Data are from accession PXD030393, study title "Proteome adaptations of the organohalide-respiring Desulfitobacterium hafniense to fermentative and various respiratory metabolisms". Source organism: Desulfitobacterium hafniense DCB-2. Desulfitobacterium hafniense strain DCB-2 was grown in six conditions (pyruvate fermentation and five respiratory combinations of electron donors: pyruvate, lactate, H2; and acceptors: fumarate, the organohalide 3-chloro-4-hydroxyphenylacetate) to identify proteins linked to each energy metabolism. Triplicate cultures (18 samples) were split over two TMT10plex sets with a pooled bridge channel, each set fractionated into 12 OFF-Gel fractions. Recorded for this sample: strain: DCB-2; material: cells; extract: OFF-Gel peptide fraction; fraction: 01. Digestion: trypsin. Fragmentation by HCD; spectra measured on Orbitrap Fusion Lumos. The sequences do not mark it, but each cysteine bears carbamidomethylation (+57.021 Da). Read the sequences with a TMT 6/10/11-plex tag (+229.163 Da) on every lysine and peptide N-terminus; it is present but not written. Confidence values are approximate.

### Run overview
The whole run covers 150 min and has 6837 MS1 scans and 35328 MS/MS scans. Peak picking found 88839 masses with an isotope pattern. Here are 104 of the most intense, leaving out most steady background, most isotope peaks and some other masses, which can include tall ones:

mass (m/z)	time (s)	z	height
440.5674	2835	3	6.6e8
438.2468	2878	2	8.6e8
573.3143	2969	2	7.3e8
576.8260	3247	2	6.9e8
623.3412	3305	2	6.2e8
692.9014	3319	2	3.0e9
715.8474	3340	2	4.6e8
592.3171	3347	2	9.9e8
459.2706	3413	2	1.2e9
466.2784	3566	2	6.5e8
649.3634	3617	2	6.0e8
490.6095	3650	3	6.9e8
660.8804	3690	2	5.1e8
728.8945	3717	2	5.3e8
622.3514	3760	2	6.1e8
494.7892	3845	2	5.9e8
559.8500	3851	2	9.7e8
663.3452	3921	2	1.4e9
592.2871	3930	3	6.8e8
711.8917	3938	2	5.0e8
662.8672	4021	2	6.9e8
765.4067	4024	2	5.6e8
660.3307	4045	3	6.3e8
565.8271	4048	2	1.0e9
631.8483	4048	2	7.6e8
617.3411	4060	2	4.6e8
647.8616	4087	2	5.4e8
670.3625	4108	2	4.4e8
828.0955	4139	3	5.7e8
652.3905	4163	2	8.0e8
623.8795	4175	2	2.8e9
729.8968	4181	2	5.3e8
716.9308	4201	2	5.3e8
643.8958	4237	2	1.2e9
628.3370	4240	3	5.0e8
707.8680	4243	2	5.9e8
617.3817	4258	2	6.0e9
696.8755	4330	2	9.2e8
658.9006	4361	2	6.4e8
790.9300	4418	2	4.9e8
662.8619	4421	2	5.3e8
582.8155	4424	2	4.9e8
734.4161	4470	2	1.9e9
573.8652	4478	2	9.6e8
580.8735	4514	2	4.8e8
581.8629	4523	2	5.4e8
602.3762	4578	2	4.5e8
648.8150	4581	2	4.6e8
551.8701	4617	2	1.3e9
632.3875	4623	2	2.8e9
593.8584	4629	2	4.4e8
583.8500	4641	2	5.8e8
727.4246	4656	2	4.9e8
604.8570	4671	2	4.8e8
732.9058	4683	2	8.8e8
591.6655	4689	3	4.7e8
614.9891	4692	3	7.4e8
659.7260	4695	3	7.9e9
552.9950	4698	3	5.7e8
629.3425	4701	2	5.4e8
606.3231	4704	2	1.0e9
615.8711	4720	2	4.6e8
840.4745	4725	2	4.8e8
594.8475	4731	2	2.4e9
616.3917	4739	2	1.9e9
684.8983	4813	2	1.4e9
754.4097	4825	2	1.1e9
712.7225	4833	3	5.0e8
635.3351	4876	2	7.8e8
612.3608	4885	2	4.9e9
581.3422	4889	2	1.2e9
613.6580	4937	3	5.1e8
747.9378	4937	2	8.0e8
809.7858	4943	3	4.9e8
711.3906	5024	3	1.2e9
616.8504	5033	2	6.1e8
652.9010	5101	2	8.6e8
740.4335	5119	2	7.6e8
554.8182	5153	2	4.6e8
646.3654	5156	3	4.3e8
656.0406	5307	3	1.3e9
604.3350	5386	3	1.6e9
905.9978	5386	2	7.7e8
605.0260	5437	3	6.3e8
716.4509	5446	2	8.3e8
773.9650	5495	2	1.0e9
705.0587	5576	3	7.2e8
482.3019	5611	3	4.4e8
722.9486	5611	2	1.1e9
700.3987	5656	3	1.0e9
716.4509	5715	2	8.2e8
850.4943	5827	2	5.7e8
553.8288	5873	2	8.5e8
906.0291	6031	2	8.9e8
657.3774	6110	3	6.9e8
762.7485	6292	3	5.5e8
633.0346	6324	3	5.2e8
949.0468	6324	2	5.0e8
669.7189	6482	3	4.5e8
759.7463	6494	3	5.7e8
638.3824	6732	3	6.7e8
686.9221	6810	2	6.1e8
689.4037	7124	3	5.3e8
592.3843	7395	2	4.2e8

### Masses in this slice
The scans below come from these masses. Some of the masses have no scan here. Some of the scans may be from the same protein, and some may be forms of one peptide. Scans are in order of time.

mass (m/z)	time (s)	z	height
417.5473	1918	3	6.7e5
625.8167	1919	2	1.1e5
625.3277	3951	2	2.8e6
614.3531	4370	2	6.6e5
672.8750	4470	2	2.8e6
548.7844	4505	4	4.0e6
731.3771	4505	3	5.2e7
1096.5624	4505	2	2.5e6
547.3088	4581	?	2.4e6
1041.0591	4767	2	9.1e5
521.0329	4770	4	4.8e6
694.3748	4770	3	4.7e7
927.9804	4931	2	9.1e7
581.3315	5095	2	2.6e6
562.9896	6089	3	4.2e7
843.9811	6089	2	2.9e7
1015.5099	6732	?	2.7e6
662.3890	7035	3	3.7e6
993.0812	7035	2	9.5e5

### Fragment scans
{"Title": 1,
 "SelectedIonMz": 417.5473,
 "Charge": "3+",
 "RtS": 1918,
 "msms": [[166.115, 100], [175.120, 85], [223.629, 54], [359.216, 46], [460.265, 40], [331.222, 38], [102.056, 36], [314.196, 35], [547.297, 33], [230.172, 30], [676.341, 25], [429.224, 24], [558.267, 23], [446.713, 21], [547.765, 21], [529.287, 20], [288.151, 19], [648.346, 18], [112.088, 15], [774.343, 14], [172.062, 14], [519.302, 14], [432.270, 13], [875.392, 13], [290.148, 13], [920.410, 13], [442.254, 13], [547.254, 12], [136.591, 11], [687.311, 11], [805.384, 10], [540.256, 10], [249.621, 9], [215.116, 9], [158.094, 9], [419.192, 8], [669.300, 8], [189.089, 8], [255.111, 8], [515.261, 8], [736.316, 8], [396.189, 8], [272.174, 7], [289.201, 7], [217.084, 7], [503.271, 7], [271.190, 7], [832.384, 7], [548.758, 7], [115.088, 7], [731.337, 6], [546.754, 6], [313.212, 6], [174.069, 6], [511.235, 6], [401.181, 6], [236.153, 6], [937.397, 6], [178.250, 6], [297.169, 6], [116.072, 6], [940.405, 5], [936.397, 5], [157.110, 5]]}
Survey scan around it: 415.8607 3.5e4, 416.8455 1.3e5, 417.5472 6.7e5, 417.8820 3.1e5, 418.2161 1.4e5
Ranked matches:
1) ETSEEDRR	99%
From: Transcriptional regulator, MarR family (Dhaf_0324, B8G0X2)
Interpreted peaks: immonium E = 102.056, immonium R-NH3 = 112.088, y1-H2O = 157.110, y1-NH3 = 158.094, y2 2+ = 166.115, y1 = 175.120, TS internal = 189.089, y3-NH3 2+ = 215.116, SE internal = 217.084, y3 2+ = 223.629, cleaved tag = 230.172, y4 2+ = 288.151, y2-H2O = 313.212, y2-NH3 = 314.196, y2 = 331.222, b1 = 359.216, y6 2+ = 396.189, EDR internal = 401.181, y3-NH3 = 429.224, a2 = 432.270, b2-H2O = 442.254, y7 2+ = 446.713, b2 = 460.265, a3 = 519.302, b3-H2O = 529.287, b3 = 547.297, y4-NH3 = 558.267, a4 = 648.346, b4 = 676.341, y5-NH3 = 687.311, y6-NH3 = 774.343, b5 = 805.384, y7-NH3 = 875.392, b6 = 920.410

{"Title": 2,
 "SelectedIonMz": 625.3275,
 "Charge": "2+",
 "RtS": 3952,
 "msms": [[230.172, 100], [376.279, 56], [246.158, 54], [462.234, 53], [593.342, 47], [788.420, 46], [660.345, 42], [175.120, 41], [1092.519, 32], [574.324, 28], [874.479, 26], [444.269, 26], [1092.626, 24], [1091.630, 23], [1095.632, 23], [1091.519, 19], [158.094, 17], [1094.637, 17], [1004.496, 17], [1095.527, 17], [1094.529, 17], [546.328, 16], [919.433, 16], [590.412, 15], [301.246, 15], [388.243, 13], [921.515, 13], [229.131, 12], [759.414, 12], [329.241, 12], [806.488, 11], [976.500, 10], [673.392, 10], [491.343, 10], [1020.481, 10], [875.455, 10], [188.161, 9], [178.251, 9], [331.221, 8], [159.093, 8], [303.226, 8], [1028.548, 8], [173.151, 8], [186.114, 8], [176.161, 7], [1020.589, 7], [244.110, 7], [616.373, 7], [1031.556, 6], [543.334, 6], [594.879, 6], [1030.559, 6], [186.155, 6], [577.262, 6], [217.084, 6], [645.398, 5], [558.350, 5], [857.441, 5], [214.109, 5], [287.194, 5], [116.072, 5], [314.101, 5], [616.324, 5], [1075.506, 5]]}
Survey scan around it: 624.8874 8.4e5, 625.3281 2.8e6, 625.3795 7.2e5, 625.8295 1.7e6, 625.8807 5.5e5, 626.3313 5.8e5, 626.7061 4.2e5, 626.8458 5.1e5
Ranked matches:
1) TGWVDSEAR	99%
From: Succinate dehydrogenase (Dhaf_0773, B8FWV1)
Interpreted peaks: y1-NH3 = 158.094, immonium W = 159.093, y1 = 175.120, y2-NH3 = 229.131, cleaved tag = 230.172, y2 = 246.158, a1 = 303.226, b1 = 331.221, b2 = 388.243, y4 = 462.234, a3 = 546.328, b3 = 574.324, y5 = 577.262, precursor-H2O 2+ = 616.324, a4 = 645.398, b4 = 673.392, b5 = 788.420, b6-H2O = 857.441, b6 = 875.455, y8 = 919.433, a7 = 976.500, b7 = 1004.496

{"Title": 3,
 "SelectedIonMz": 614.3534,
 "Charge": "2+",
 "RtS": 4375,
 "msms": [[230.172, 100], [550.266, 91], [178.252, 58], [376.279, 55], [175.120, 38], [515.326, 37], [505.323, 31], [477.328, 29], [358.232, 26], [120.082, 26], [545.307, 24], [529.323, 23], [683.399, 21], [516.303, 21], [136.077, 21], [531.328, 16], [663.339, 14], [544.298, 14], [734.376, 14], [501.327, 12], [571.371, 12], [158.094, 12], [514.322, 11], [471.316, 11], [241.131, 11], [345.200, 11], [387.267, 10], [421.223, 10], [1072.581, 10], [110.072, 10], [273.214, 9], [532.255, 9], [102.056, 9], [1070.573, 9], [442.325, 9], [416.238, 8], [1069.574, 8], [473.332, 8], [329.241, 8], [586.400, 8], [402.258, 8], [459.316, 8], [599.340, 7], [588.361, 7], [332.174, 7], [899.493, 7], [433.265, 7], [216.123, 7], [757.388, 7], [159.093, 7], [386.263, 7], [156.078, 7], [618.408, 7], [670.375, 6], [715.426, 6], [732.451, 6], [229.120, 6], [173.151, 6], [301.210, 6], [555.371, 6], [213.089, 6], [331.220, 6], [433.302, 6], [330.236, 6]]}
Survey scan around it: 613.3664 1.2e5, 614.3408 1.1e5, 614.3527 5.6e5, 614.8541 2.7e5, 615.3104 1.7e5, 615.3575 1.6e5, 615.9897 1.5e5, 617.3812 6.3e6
Ranked matches:
1) QLPDLQER	85%
From: Putative transcriptional regulator, XRE family (Dhaf_2426, B8FU40)
Interpreted peaks: immonium E = 102.056, y1-NH3 = 158.094, y1 = 175.120, cleaved tag = 230.172, a1 = 330.236, b1 = 358.232, b2 = 471.316, y4 = 545.307, b4 = 683.399, y6 = 757.388

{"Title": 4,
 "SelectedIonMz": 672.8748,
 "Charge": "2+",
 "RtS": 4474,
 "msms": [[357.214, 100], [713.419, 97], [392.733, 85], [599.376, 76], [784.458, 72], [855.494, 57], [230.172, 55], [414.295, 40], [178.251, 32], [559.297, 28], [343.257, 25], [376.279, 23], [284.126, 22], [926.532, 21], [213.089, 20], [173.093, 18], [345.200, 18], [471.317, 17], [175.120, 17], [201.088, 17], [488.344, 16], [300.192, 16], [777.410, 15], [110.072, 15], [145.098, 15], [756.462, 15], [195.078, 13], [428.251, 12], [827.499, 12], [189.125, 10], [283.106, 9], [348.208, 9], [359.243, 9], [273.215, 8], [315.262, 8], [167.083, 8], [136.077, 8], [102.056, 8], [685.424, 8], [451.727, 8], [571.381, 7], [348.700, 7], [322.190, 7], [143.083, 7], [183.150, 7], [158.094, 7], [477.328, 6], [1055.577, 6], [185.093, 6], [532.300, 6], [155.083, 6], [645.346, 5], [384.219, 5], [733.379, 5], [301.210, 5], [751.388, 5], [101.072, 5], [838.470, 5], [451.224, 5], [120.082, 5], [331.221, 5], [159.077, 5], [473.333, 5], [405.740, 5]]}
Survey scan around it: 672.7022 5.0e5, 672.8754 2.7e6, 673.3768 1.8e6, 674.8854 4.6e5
Ranked matches:
1) IAGQNAAAETAV	99%
From: Succinate dehydrogenase (Dhaf_0773, B8FWV1)
Interpreted peaks: immonium Q = 101.072, immonium E = 102.056, y2 = 189.125, cleaved tag = 230.172, a1 = 315.262, b1 = 343.257, b2 = 414.295, b3 = 471.317, a4 = 571.381, b4 = 599.376, a5 = 685.424, b5 = 713.419, a6 = 756.462, b6 = 784.458, a7 = 827.499, b7-NH3 = 838.470, b7 = 855.494, b8 = 926.532, b9 = 1055.577

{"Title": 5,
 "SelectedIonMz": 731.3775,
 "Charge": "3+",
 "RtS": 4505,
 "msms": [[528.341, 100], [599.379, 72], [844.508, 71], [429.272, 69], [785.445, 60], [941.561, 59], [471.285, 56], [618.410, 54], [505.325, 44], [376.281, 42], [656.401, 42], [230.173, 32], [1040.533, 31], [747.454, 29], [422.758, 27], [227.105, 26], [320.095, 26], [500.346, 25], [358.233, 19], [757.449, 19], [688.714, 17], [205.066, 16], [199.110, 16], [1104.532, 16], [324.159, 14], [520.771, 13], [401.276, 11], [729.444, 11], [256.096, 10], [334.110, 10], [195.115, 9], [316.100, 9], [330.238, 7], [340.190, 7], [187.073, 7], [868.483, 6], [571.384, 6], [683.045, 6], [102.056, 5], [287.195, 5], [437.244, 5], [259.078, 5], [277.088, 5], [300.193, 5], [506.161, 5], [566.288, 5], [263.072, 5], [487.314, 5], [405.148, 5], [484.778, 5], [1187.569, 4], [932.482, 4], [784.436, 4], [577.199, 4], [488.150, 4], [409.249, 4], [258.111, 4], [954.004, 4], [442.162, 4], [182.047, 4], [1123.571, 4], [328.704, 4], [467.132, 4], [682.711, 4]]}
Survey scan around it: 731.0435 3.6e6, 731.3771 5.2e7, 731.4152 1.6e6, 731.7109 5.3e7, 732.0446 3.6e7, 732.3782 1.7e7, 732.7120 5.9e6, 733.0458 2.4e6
Ranked matches:
1) GAAVAGEM[Oxidation]GDM[Oxidation]PPELEK	99%
From: Transcriptional regulator, MarR family (Dhaf_0324, B8G0X2)
Interpreted peaks: immonium E = 102.056, GE internal = 187.073, PP internal = 195.115, PE-CO internal = 199.110, M[Oxidation]G internal = 205.066, PE internal = 227.105, cleaved tag = 230.173, AGE internal = 258.111, EM[Oxidation]-H2O internal = 259.078, DM[Oxidation] internal = 263.072, EM[Oxidation] internal = 277.088, b1 = 287.195, GEM[Oxidation]-H2O internal = 316.100, M[Oxidation]GD internal = 320.095, PPE internal = 324.159, a2 = 330.238, GEM[Oxidation] internal = 334.110, PEL internal = 340.190, b2 = 358.233, y1 = 376.281, a3 = 401.276, AGEM[Oxidation] internal = 405.148, y5 2+ = 422.758, b3 = 429.272, PPEL internal = 437.244, M[Oxidation]GDM[Oxidation] internal = 467.132, y6 2+ = 471.285, y2-H2O = 487.314, a4 = 500.346, y2 = 505.325, b4 = 528.341, PPELE internal = 566.288, a5 = 571.384, b5 = 599.379, y3 = 618.410, b6 = 656.401, y4-H2O = 729.444, y4 = 747.454, a7 = 757.449, b7 = 785.445, y5 = 844.508, b8-CH4SO = 868.483, b8 = 932.482, y6 = 941.561, b10-CH4SO = 1040.533, b10 = 1104.532, b11-CH4SO = 1187.569

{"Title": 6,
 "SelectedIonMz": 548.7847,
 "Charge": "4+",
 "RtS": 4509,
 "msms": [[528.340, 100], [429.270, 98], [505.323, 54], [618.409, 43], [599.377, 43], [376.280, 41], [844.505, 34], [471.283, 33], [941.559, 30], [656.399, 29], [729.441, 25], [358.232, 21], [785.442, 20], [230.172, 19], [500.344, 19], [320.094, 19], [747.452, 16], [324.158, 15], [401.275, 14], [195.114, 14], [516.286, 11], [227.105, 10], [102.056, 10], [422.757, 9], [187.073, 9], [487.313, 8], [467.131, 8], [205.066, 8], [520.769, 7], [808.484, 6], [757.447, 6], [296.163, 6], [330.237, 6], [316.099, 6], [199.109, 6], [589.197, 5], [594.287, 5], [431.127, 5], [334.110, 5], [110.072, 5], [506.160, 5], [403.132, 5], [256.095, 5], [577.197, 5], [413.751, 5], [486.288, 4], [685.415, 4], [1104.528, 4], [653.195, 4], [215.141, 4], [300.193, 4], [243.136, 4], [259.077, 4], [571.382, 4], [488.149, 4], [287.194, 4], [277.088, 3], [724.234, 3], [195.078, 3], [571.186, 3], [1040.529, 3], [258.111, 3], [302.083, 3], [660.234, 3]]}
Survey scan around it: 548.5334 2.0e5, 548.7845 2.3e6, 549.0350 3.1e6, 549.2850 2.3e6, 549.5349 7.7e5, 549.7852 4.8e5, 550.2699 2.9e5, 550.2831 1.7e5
The same neutral mass as scan 5, in a different charge state and at about the same time. The peaks in common include scan 5's y1, y2, y3, y4, y5, y5 2+, y6 and y6 2+.
Ranked matches:
1) GAAVAGEM[Oxidation]GDM[Oxidation]PPELEK	99%
From: Transcriptional regulator, MarR family (Dhaf_0324, B8G0X2)
Interpreted peaks: immonium E = 102.056, GE internal = 187.073, PP internal = 195.114, PE-CO internal = 199.109, M[Oxidation]G internal = 205.066, EL-CO internal = 215.141, PE internal = 227.105, cleaved tag = 230.172, EL internal = 243.136, AGE internal = 258.111, EM[Oxidation]-H2O internal = 259.077, EM[Oxidation] internal = 277.088, b1 = 287.194, GEM[Oxidation]-H2O internal = 316.099, M[Oxidation]GD internal = 320.094, PPE internal = 324.158, a2 = 330.237, GEM[Oxidation] internal = 334.110, b2 = 358.232, y1 = 376.280, a3 = 401.275, y5-H2O 2+ = 413.751, y5 2+ = 422.757, b3 = 429.270, M[Oxidation]GDM[Oxidation] internal = 467.131, y6 2+ = 471.283, y2-H2O = 487.313, a4 = 500.344, y2 = 505.323, b4 = 528.340, a5 = 571.382, b5 = 599.377, y3 = 618.409, b6 = 656.399, y4-H2O = 729.441, y4 = 747.452, a7 = 757.447, b7 = 785.442, y5 = 844.505, y6 = 941.559, b10-CH4SO = 1040.529, b10 = 1104.528

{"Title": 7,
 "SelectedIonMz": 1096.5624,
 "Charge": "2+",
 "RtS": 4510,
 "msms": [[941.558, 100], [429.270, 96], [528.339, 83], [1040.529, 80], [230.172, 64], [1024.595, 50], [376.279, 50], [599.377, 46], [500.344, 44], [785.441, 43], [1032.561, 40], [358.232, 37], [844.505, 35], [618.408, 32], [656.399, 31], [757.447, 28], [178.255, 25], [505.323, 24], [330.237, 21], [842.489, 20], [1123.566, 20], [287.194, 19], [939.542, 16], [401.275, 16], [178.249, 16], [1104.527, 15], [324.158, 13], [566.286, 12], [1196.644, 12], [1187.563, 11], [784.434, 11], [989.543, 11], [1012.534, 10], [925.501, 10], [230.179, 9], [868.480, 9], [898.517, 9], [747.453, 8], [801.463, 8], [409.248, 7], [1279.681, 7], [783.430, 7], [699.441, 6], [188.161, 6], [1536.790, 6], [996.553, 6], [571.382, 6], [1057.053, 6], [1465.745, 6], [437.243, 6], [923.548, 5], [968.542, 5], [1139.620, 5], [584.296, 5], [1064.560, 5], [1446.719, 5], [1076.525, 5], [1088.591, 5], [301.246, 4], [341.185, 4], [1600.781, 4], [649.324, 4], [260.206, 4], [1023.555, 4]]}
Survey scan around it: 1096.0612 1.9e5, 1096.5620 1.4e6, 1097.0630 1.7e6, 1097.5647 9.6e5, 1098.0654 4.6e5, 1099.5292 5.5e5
Same neutral mass as scan 5, at another charge and at about the same time. The peaks in common include scan 5's b7, b10, y1, y2, y3, y4, y5 and y6.
Ranked matches:
1) GAAVAGEM[Oxidation]GDM[Oxidation]PPELEK	99%
From: Transcriptional regulator, MarR family (Dhaf_0324, B8G0X2)
Interpreted peaks: cleaved tag = 230.172, b1 = 287.194, PPE internal = 324.158, a2 = 330.237, b2 = 358.232, y1 = 376.279, a3 = 401.275, b3 = 429.270, PPEL internal = 437.243, a4 = 500.344, y2 = 505.323, b4 = 528.339, PPELE internal = 566.286, a5 = 571.382, b5 = 599.377, y3 = 618.408, b6 = 656.399, y4 = 747.453, a7 = 757.447, b7 = 785.441, y5 = 844.505, b8-CH4SO = 868.480, y6-H2O = 923.548, b9-CH4SO = 925.501, y6 = 941.558, y7-CH4SO = 1024.595, b10-CH4SO = 1040.529, precursor-CH4SO 2+ = 1064.560, y7 = 1088.591, b10 = 1104.527, y8-CH4SO = 1139.620, b11-CH4SO = 1187.563, y9-CH4SO = 1196.644, y13-CH4SO = 1600.781

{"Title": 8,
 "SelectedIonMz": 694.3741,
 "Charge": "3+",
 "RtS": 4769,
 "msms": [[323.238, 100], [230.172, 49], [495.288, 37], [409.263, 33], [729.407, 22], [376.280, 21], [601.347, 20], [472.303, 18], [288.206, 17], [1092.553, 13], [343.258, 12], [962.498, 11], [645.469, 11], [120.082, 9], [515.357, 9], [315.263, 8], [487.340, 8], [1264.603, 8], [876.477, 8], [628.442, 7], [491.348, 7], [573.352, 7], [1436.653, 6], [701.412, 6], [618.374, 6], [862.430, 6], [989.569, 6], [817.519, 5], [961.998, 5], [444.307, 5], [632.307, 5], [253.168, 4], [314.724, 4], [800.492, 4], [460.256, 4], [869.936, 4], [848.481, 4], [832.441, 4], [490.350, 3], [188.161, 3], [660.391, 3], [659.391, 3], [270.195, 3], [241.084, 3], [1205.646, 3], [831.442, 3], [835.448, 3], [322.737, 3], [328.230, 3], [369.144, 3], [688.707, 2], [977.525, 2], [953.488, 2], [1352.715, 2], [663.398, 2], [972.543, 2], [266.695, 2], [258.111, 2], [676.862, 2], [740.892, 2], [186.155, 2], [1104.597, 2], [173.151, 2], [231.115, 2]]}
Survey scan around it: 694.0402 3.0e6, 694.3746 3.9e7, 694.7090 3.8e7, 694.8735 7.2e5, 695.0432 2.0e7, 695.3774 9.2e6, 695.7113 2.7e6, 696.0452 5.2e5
Ranked matches:
1) LEEQFTDGDGDLRK	99%
From: Transcriptional regulator, MarR family (Dhaf_0324, B8G0X2)
Interpreted peaks: immonium F = 120.082, cleaved tag = 230.172, EQ internal = 258.111, y2 2+ = 266.695, LR internal = 270.195, y3-NH3 2+ = 314.724, a1 = 315.263, y3 2+ = 323.238, b1 = 343.258, y1 = 376.280, y5 2+ = 409.263, a2 = 444.307, b2 = 472.303, y7 2+ = 495.288, y2-NH3 = 515.357, a3 = 573.352, b3 = 601.347, y3-NH3 = 628.442, y3 = 645.469, y10 2+ = 676.862, precursor-NH3 3+ = 688.707, a4 = 701.412, b4 = 729.407, y11 2+ = 740.892, y5-NH3 = 800.492, y5 = 817.519, a5 = 848.481, y13 2+ = 869.936, b5 = 876.477, y7-NH3 = 972.543, b6 = 977.525, y7 = 989.569, b7 = 1092.553, y8 = 1104.597, y9 = 1205.646, b9 = 1264.603, y10 = 1352.715, b11 = 1436.653

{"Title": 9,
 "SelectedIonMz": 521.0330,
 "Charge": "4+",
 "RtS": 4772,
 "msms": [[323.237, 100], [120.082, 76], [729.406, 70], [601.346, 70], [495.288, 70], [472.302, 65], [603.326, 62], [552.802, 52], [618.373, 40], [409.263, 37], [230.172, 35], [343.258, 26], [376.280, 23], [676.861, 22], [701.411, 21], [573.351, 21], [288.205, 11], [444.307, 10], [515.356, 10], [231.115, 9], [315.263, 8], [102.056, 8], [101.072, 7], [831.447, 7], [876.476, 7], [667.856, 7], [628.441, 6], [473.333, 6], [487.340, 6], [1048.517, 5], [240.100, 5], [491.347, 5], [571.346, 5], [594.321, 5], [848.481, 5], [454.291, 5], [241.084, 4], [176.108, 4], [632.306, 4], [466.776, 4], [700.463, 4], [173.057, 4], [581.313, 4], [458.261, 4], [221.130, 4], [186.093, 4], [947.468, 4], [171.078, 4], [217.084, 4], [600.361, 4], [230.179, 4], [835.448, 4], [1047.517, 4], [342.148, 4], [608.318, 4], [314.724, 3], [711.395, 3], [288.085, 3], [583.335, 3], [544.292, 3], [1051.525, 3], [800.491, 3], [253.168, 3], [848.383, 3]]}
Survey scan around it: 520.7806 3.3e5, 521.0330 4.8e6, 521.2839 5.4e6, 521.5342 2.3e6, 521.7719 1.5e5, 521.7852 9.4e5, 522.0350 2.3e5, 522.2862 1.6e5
Same neutral mass as scan 8, at another charge and at about the same time. The peaks in common include scan 8's b3, b4, b5, y1, y3 2+, y5 2+, y7 2+ and y10 2+.
Ranked matches:
1) LEEQFTDGDGDLRK	99%
From: Transcriptional regulator, MarR family (Dhaf_0324, B8G0X2)
Interpreted peaks: immonium Q = 101.072, immonium E = 102.056, immonium F = 120.082, DG internal = 173.057, TD internal = 217.084, cleaved tag = 230.172, DGD internal = 288.085, y3-NH3 2+ = 314.724, a1 = 315.263, y3 2+ = 323.237, b1 = 343.258, y1 = 376.280, y5 2+ = 409.263, a2 = 444.307, b2-H2O = 454.291, y6-NH3 2+ = 458.261, y6 2+ = 466.776, b2 = 472.302, y7 2+ = 495.288, y2-NH3 = 515.356, y8-NH3 2+ = 544.292, y8 2+ = 552.802, a3 = 573.351, b3-H2O = 583.335, y9-H2O 2+ = 594.321, b3 = 601.346, y9 2+ = 603.326, y3-NH3 = 628.441, y10-H2O 2+ = 667.856, y10 2+ = 676.861, a4 = 701.411, b4-H2O = 711.395, b4 = 729.406, y5-NH3 = 800.491, a5 = 848.481, b5 = 876.476

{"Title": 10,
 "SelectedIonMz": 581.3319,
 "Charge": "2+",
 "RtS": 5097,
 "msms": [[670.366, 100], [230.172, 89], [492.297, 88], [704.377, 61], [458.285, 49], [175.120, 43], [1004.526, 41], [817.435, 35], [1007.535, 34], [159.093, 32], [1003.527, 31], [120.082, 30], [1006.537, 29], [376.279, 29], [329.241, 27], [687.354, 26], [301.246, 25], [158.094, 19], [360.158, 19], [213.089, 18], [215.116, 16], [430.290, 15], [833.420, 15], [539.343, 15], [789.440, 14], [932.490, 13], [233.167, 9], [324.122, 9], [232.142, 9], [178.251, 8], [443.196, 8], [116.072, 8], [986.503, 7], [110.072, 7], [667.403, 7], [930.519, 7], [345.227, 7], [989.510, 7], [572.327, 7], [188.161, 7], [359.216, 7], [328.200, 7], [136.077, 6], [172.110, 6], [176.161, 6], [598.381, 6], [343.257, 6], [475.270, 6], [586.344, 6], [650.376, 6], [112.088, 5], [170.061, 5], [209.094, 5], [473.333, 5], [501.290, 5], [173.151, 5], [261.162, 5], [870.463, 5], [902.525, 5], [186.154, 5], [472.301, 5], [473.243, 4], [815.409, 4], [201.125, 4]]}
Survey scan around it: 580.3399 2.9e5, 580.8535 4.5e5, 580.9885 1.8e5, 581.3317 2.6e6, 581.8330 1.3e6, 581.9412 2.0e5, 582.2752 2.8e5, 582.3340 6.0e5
Ranked matches:
1) VEPDFLGR	99%
From: Major facilitator superfamily MFS_1 (Dhaf_1114, B8FZV0)
Interpreted peaks: immonium R-NH3 = 112.088, immonium F = 120.082, y1-NH3 = 158.094, y1 = 175.120, PD internal = 213.089, y2-NH3 = 215.116, cleaved tag = 230.172, y2 = 232.142, FL-CO internal = 233.167, FL internal = 261.162, a1 = 301.246, y3-NH3 = 328.200, b1 = 329.241, y3 = 345.227, PDF internal = 360.158, a2 = 430.290, b2 = 458.285, PDFL internal = 473.243, y4-NH3 = 475.270, y4 = 492.297, precursor-H2O 2+ = 572.327, b4 = 670.366, y6-NH3 = 687.354, y6 = 704.377, a5 = 789.440, y7-H2O = 815.409, b5 = 817.435, y7 = 833.420, a6 = 902.525, b6 = 930.519

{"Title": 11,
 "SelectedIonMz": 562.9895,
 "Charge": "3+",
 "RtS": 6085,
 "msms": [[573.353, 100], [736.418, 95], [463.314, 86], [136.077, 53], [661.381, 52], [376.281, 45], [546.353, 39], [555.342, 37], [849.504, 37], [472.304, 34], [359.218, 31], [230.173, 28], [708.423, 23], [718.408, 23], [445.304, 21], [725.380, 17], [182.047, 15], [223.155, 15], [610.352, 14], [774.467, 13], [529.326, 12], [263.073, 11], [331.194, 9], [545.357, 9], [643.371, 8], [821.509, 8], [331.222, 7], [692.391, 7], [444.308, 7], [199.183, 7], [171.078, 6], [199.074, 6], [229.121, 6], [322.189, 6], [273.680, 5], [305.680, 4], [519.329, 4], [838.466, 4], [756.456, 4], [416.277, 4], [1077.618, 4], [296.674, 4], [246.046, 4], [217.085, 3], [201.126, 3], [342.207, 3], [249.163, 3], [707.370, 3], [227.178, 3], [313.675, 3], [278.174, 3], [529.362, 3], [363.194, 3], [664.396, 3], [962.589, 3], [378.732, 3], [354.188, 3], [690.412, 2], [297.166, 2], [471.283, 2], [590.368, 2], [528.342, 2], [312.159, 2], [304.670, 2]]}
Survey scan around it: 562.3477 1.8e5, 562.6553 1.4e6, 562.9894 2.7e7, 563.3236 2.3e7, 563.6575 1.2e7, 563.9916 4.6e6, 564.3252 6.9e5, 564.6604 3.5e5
Ranked matches:
1) ELTYLLDM[Oxidation]SK	99%
From: Transcriptional regulator, MarR family (Dhaf_0324, B8G0X2)
Interpreted peaks: immonium Y = 136.077, LL-CO internal = 199.183, LD-CO internal = 201.126, y2-H2O 2+ = 223.155, LL internal = 227.178, LD internal = 229.121, cleaved tag = 230.173, DM[Oxidation] internal = 263.073, y3-CH4SO 2+ = 273.680, y3-H2O 2+ = 296.674, y3-NH3 2+ = 297.166, y3 2+ = 305.680, y4-CH4SO 2+ = 331.194, a1 = 331.222, LLD internal = 342.207, y4-H2O 2+ = 354.188, b1 = 359.218, y4 2+ = 363.194, y1 = 376.281, a2 = 444.308, y2-H2O = 445.304, y2 = 463.314, b2 = 472.304, a3 = 545.357, y3-CH4SO = 546.353, b3-H2O = 555.342, b3 = 573.353, y3 = 610.352, y4-CH4SO = 661.381, y4-H2O = 707.370, a4 = 708.423, b4-H2O = 718.408, y4 = 725.380, b4 = 736.418, y5-CH4SO = 774.467, a5 = 821.509, y5 = 838.466, b5 = 849.504, b6 = 962.589, b7 = 1077.618

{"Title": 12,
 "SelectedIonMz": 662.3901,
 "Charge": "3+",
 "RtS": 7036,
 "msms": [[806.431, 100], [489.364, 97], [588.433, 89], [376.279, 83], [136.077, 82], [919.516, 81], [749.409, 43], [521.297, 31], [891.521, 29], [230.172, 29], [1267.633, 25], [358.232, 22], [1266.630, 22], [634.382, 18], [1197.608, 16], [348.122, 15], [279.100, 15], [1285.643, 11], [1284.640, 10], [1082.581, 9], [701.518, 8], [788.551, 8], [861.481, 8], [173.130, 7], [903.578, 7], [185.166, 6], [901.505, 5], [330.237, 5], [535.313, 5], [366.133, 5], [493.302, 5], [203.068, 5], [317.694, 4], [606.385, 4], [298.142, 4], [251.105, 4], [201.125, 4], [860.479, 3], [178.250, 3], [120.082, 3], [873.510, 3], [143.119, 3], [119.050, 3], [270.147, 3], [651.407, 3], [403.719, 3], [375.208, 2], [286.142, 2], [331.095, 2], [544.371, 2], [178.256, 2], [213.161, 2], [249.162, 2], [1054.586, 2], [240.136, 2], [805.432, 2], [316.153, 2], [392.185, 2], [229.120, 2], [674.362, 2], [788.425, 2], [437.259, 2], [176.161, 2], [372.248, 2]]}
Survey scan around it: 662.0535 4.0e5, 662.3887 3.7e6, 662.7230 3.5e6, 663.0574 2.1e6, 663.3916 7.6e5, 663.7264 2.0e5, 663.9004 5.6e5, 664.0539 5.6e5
Ranked matches:
1) QYLDGLYDSIVLK	99%
From: ATPase (Dhaf_4450, B8FVQ3)
Interpreted peaks: immonium Y = 136.077, SI-CO internal = 173.130, IV-CO internal = 185.166, SI internal = 201.125, DS internal = 203.068, IV internal = 213.161, LD internal = 229.120, cleaved tag = 230.172, YD-CO internal = 251.105, YD internal = 279.100, LDG internal = 286.142, DSI-H2O internal = 298.142, DSI internal = 316.153, a1 = 330.237, YDS-H2O internal = 348.122, b1 = 358.232, YDS internal = 366.133, y1 = 376.279, YLD internal = 392.185, y2 = 489.364, a2 = 493.302, b2 = 521.297, y3 = 588.433, a3 = 606.385, b3 = 634.382, y4 = 701.518, b4 = 749.409, b5-H2O = 788.425, y5 = 788.551, b5 = 806.431, a6 = 891.521, b6-H2O = 901.505, y6 = 903.578, b6 = 919.516, a7 = 1054.586, b7 = 1082.581, b8 = 1197.608, b9-H2O = 1266.630, b9-H2O M+1 = 1267.633, b9 = 1284.640, b9 M+1 = 1285.643

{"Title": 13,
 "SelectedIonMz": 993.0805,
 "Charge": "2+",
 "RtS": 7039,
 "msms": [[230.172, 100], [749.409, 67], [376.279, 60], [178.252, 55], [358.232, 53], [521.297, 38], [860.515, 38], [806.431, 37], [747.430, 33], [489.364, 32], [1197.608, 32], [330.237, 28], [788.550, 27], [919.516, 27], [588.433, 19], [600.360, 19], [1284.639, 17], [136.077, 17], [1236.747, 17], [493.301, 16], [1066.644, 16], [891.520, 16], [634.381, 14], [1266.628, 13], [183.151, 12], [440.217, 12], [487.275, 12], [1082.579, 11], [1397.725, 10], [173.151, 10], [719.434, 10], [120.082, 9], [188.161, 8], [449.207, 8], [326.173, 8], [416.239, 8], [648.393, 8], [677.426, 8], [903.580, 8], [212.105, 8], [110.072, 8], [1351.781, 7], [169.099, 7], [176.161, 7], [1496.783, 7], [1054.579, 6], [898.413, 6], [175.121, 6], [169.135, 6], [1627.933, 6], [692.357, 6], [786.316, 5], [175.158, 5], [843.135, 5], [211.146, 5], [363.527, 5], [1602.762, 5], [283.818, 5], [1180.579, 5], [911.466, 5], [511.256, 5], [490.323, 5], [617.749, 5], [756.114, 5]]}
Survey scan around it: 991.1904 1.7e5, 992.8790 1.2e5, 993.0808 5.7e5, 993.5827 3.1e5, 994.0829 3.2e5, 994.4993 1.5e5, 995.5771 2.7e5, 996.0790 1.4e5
The same neutral mass as scan 12, in a different charge state and at about the same time. The peaks in common include that scan's b7, b8, b9, y1, y2, y3, y5 and y6.
Ranked matches:
1) QYLDGLYDSIVLK	99%
From: ATPase (Dhaf_4450, B8FVQ3)
Interpreted peaks: immonium Y = 136.077, cleaved tag = 230.172, a1 = 330.237, b1 = 358.232, y1 = 376.279, YLDG internal = 449.207, y2 = 489.364, a2 = 493.301, b2 = 521.297, y3 = 588.433, b3 = 634.381, b4 = 749.409, y5 = 788.550, b5 = 806.431, a6 = 891.520, y6 = 903.580, b6 = 919.516, a7 = 1054.579, y7 = 1066.644, b7 = 1082.579, b8-NH3 = 1180.579, b8 = 1197.608, y9 = 1236.747, b9-H2O = 1266.628, b9 = 1284.639, y10 = 1351.781, b10 = 1397.725, b11 = 1496.783, y12 = 1627.933

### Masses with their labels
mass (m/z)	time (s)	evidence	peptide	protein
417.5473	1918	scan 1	ETSEEDRR	Transcriptional regulator, MarR family (B8G0X2)
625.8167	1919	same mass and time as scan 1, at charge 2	ETSEEDRR	Transcriptional regulator, MarR family (B8G0X2)
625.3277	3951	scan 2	TGWVDSEAR	Succinate dehydrogenase (B8FWV1)
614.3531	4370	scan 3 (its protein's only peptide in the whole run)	QLPDLQER	Putative transcriptional regulator, XRE family (B8FU40) (rests on one peptide)
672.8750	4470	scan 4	IAGQNAAAETAV	Succinate dehydrogenase (B8FWV1)
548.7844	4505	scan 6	GAAVAGEM[Oxidation]GDM[Oxidation]PPELEK	Transcriptional regulator, MarR family (B8G0X2)
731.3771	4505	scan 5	GAAVAGEM[Oxidation]GDM[Oxidation]PPELEK	Transcriptional regulator, MarR family (B8G0X2)
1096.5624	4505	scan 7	GAAVAGEM[Oxidation]GDM[Oxidation]PPELEK	Transcriptional regulator, MarR family (B8G0X2)
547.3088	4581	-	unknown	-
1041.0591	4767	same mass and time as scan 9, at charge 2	LEEQFTDGDGDLRK	Transcriptional regulator, MarR family (B8G0X2)
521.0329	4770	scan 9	LEEQFTDGDGDLRK	Transcriptional regulator, MarR family (B8G0X2)
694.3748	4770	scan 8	LEEQFTDGDGDLRK	Transcriptional regulator, MarR family (B8G0X2)
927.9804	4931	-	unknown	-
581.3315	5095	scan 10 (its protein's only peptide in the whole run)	VEPDFLGR	Major facilitator superfamily MFS_1 (B8FZV0) (rests on one peptide)
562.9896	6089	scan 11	ELTYLLDM[Oxidation]SK	Transcriptional regulator, MarR family (B8G0X2)
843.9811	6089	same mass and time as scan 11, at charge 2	ELTYLLDM[Oxidation]SK	Transcriptional regulator, MarR family (B8G0X2)
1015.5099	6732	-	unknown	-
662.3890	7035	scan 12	QYLDGLYDSIVLK	ATPase (B8FVQ3)
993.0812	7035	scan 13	QYLDGLYDSIVLK	ATPase (B8FVQ3)

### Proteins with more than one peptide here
- Scans 1, 5, 6, 7, 8, 9 and 11: 4 peptides of Transcriptional regulator, MarR family (Dhaf_0324, B8G0X2). These scans cover residues 57-66, 85-92, 102-118 and 142-155 of its 203 residues.
- Scans 2 and 4: 2 peptides of Succinate dehydrogenase (Dhaf_0773, B8FWV1). These scans cover residues 202-210 and 531-542 of its 542 residues.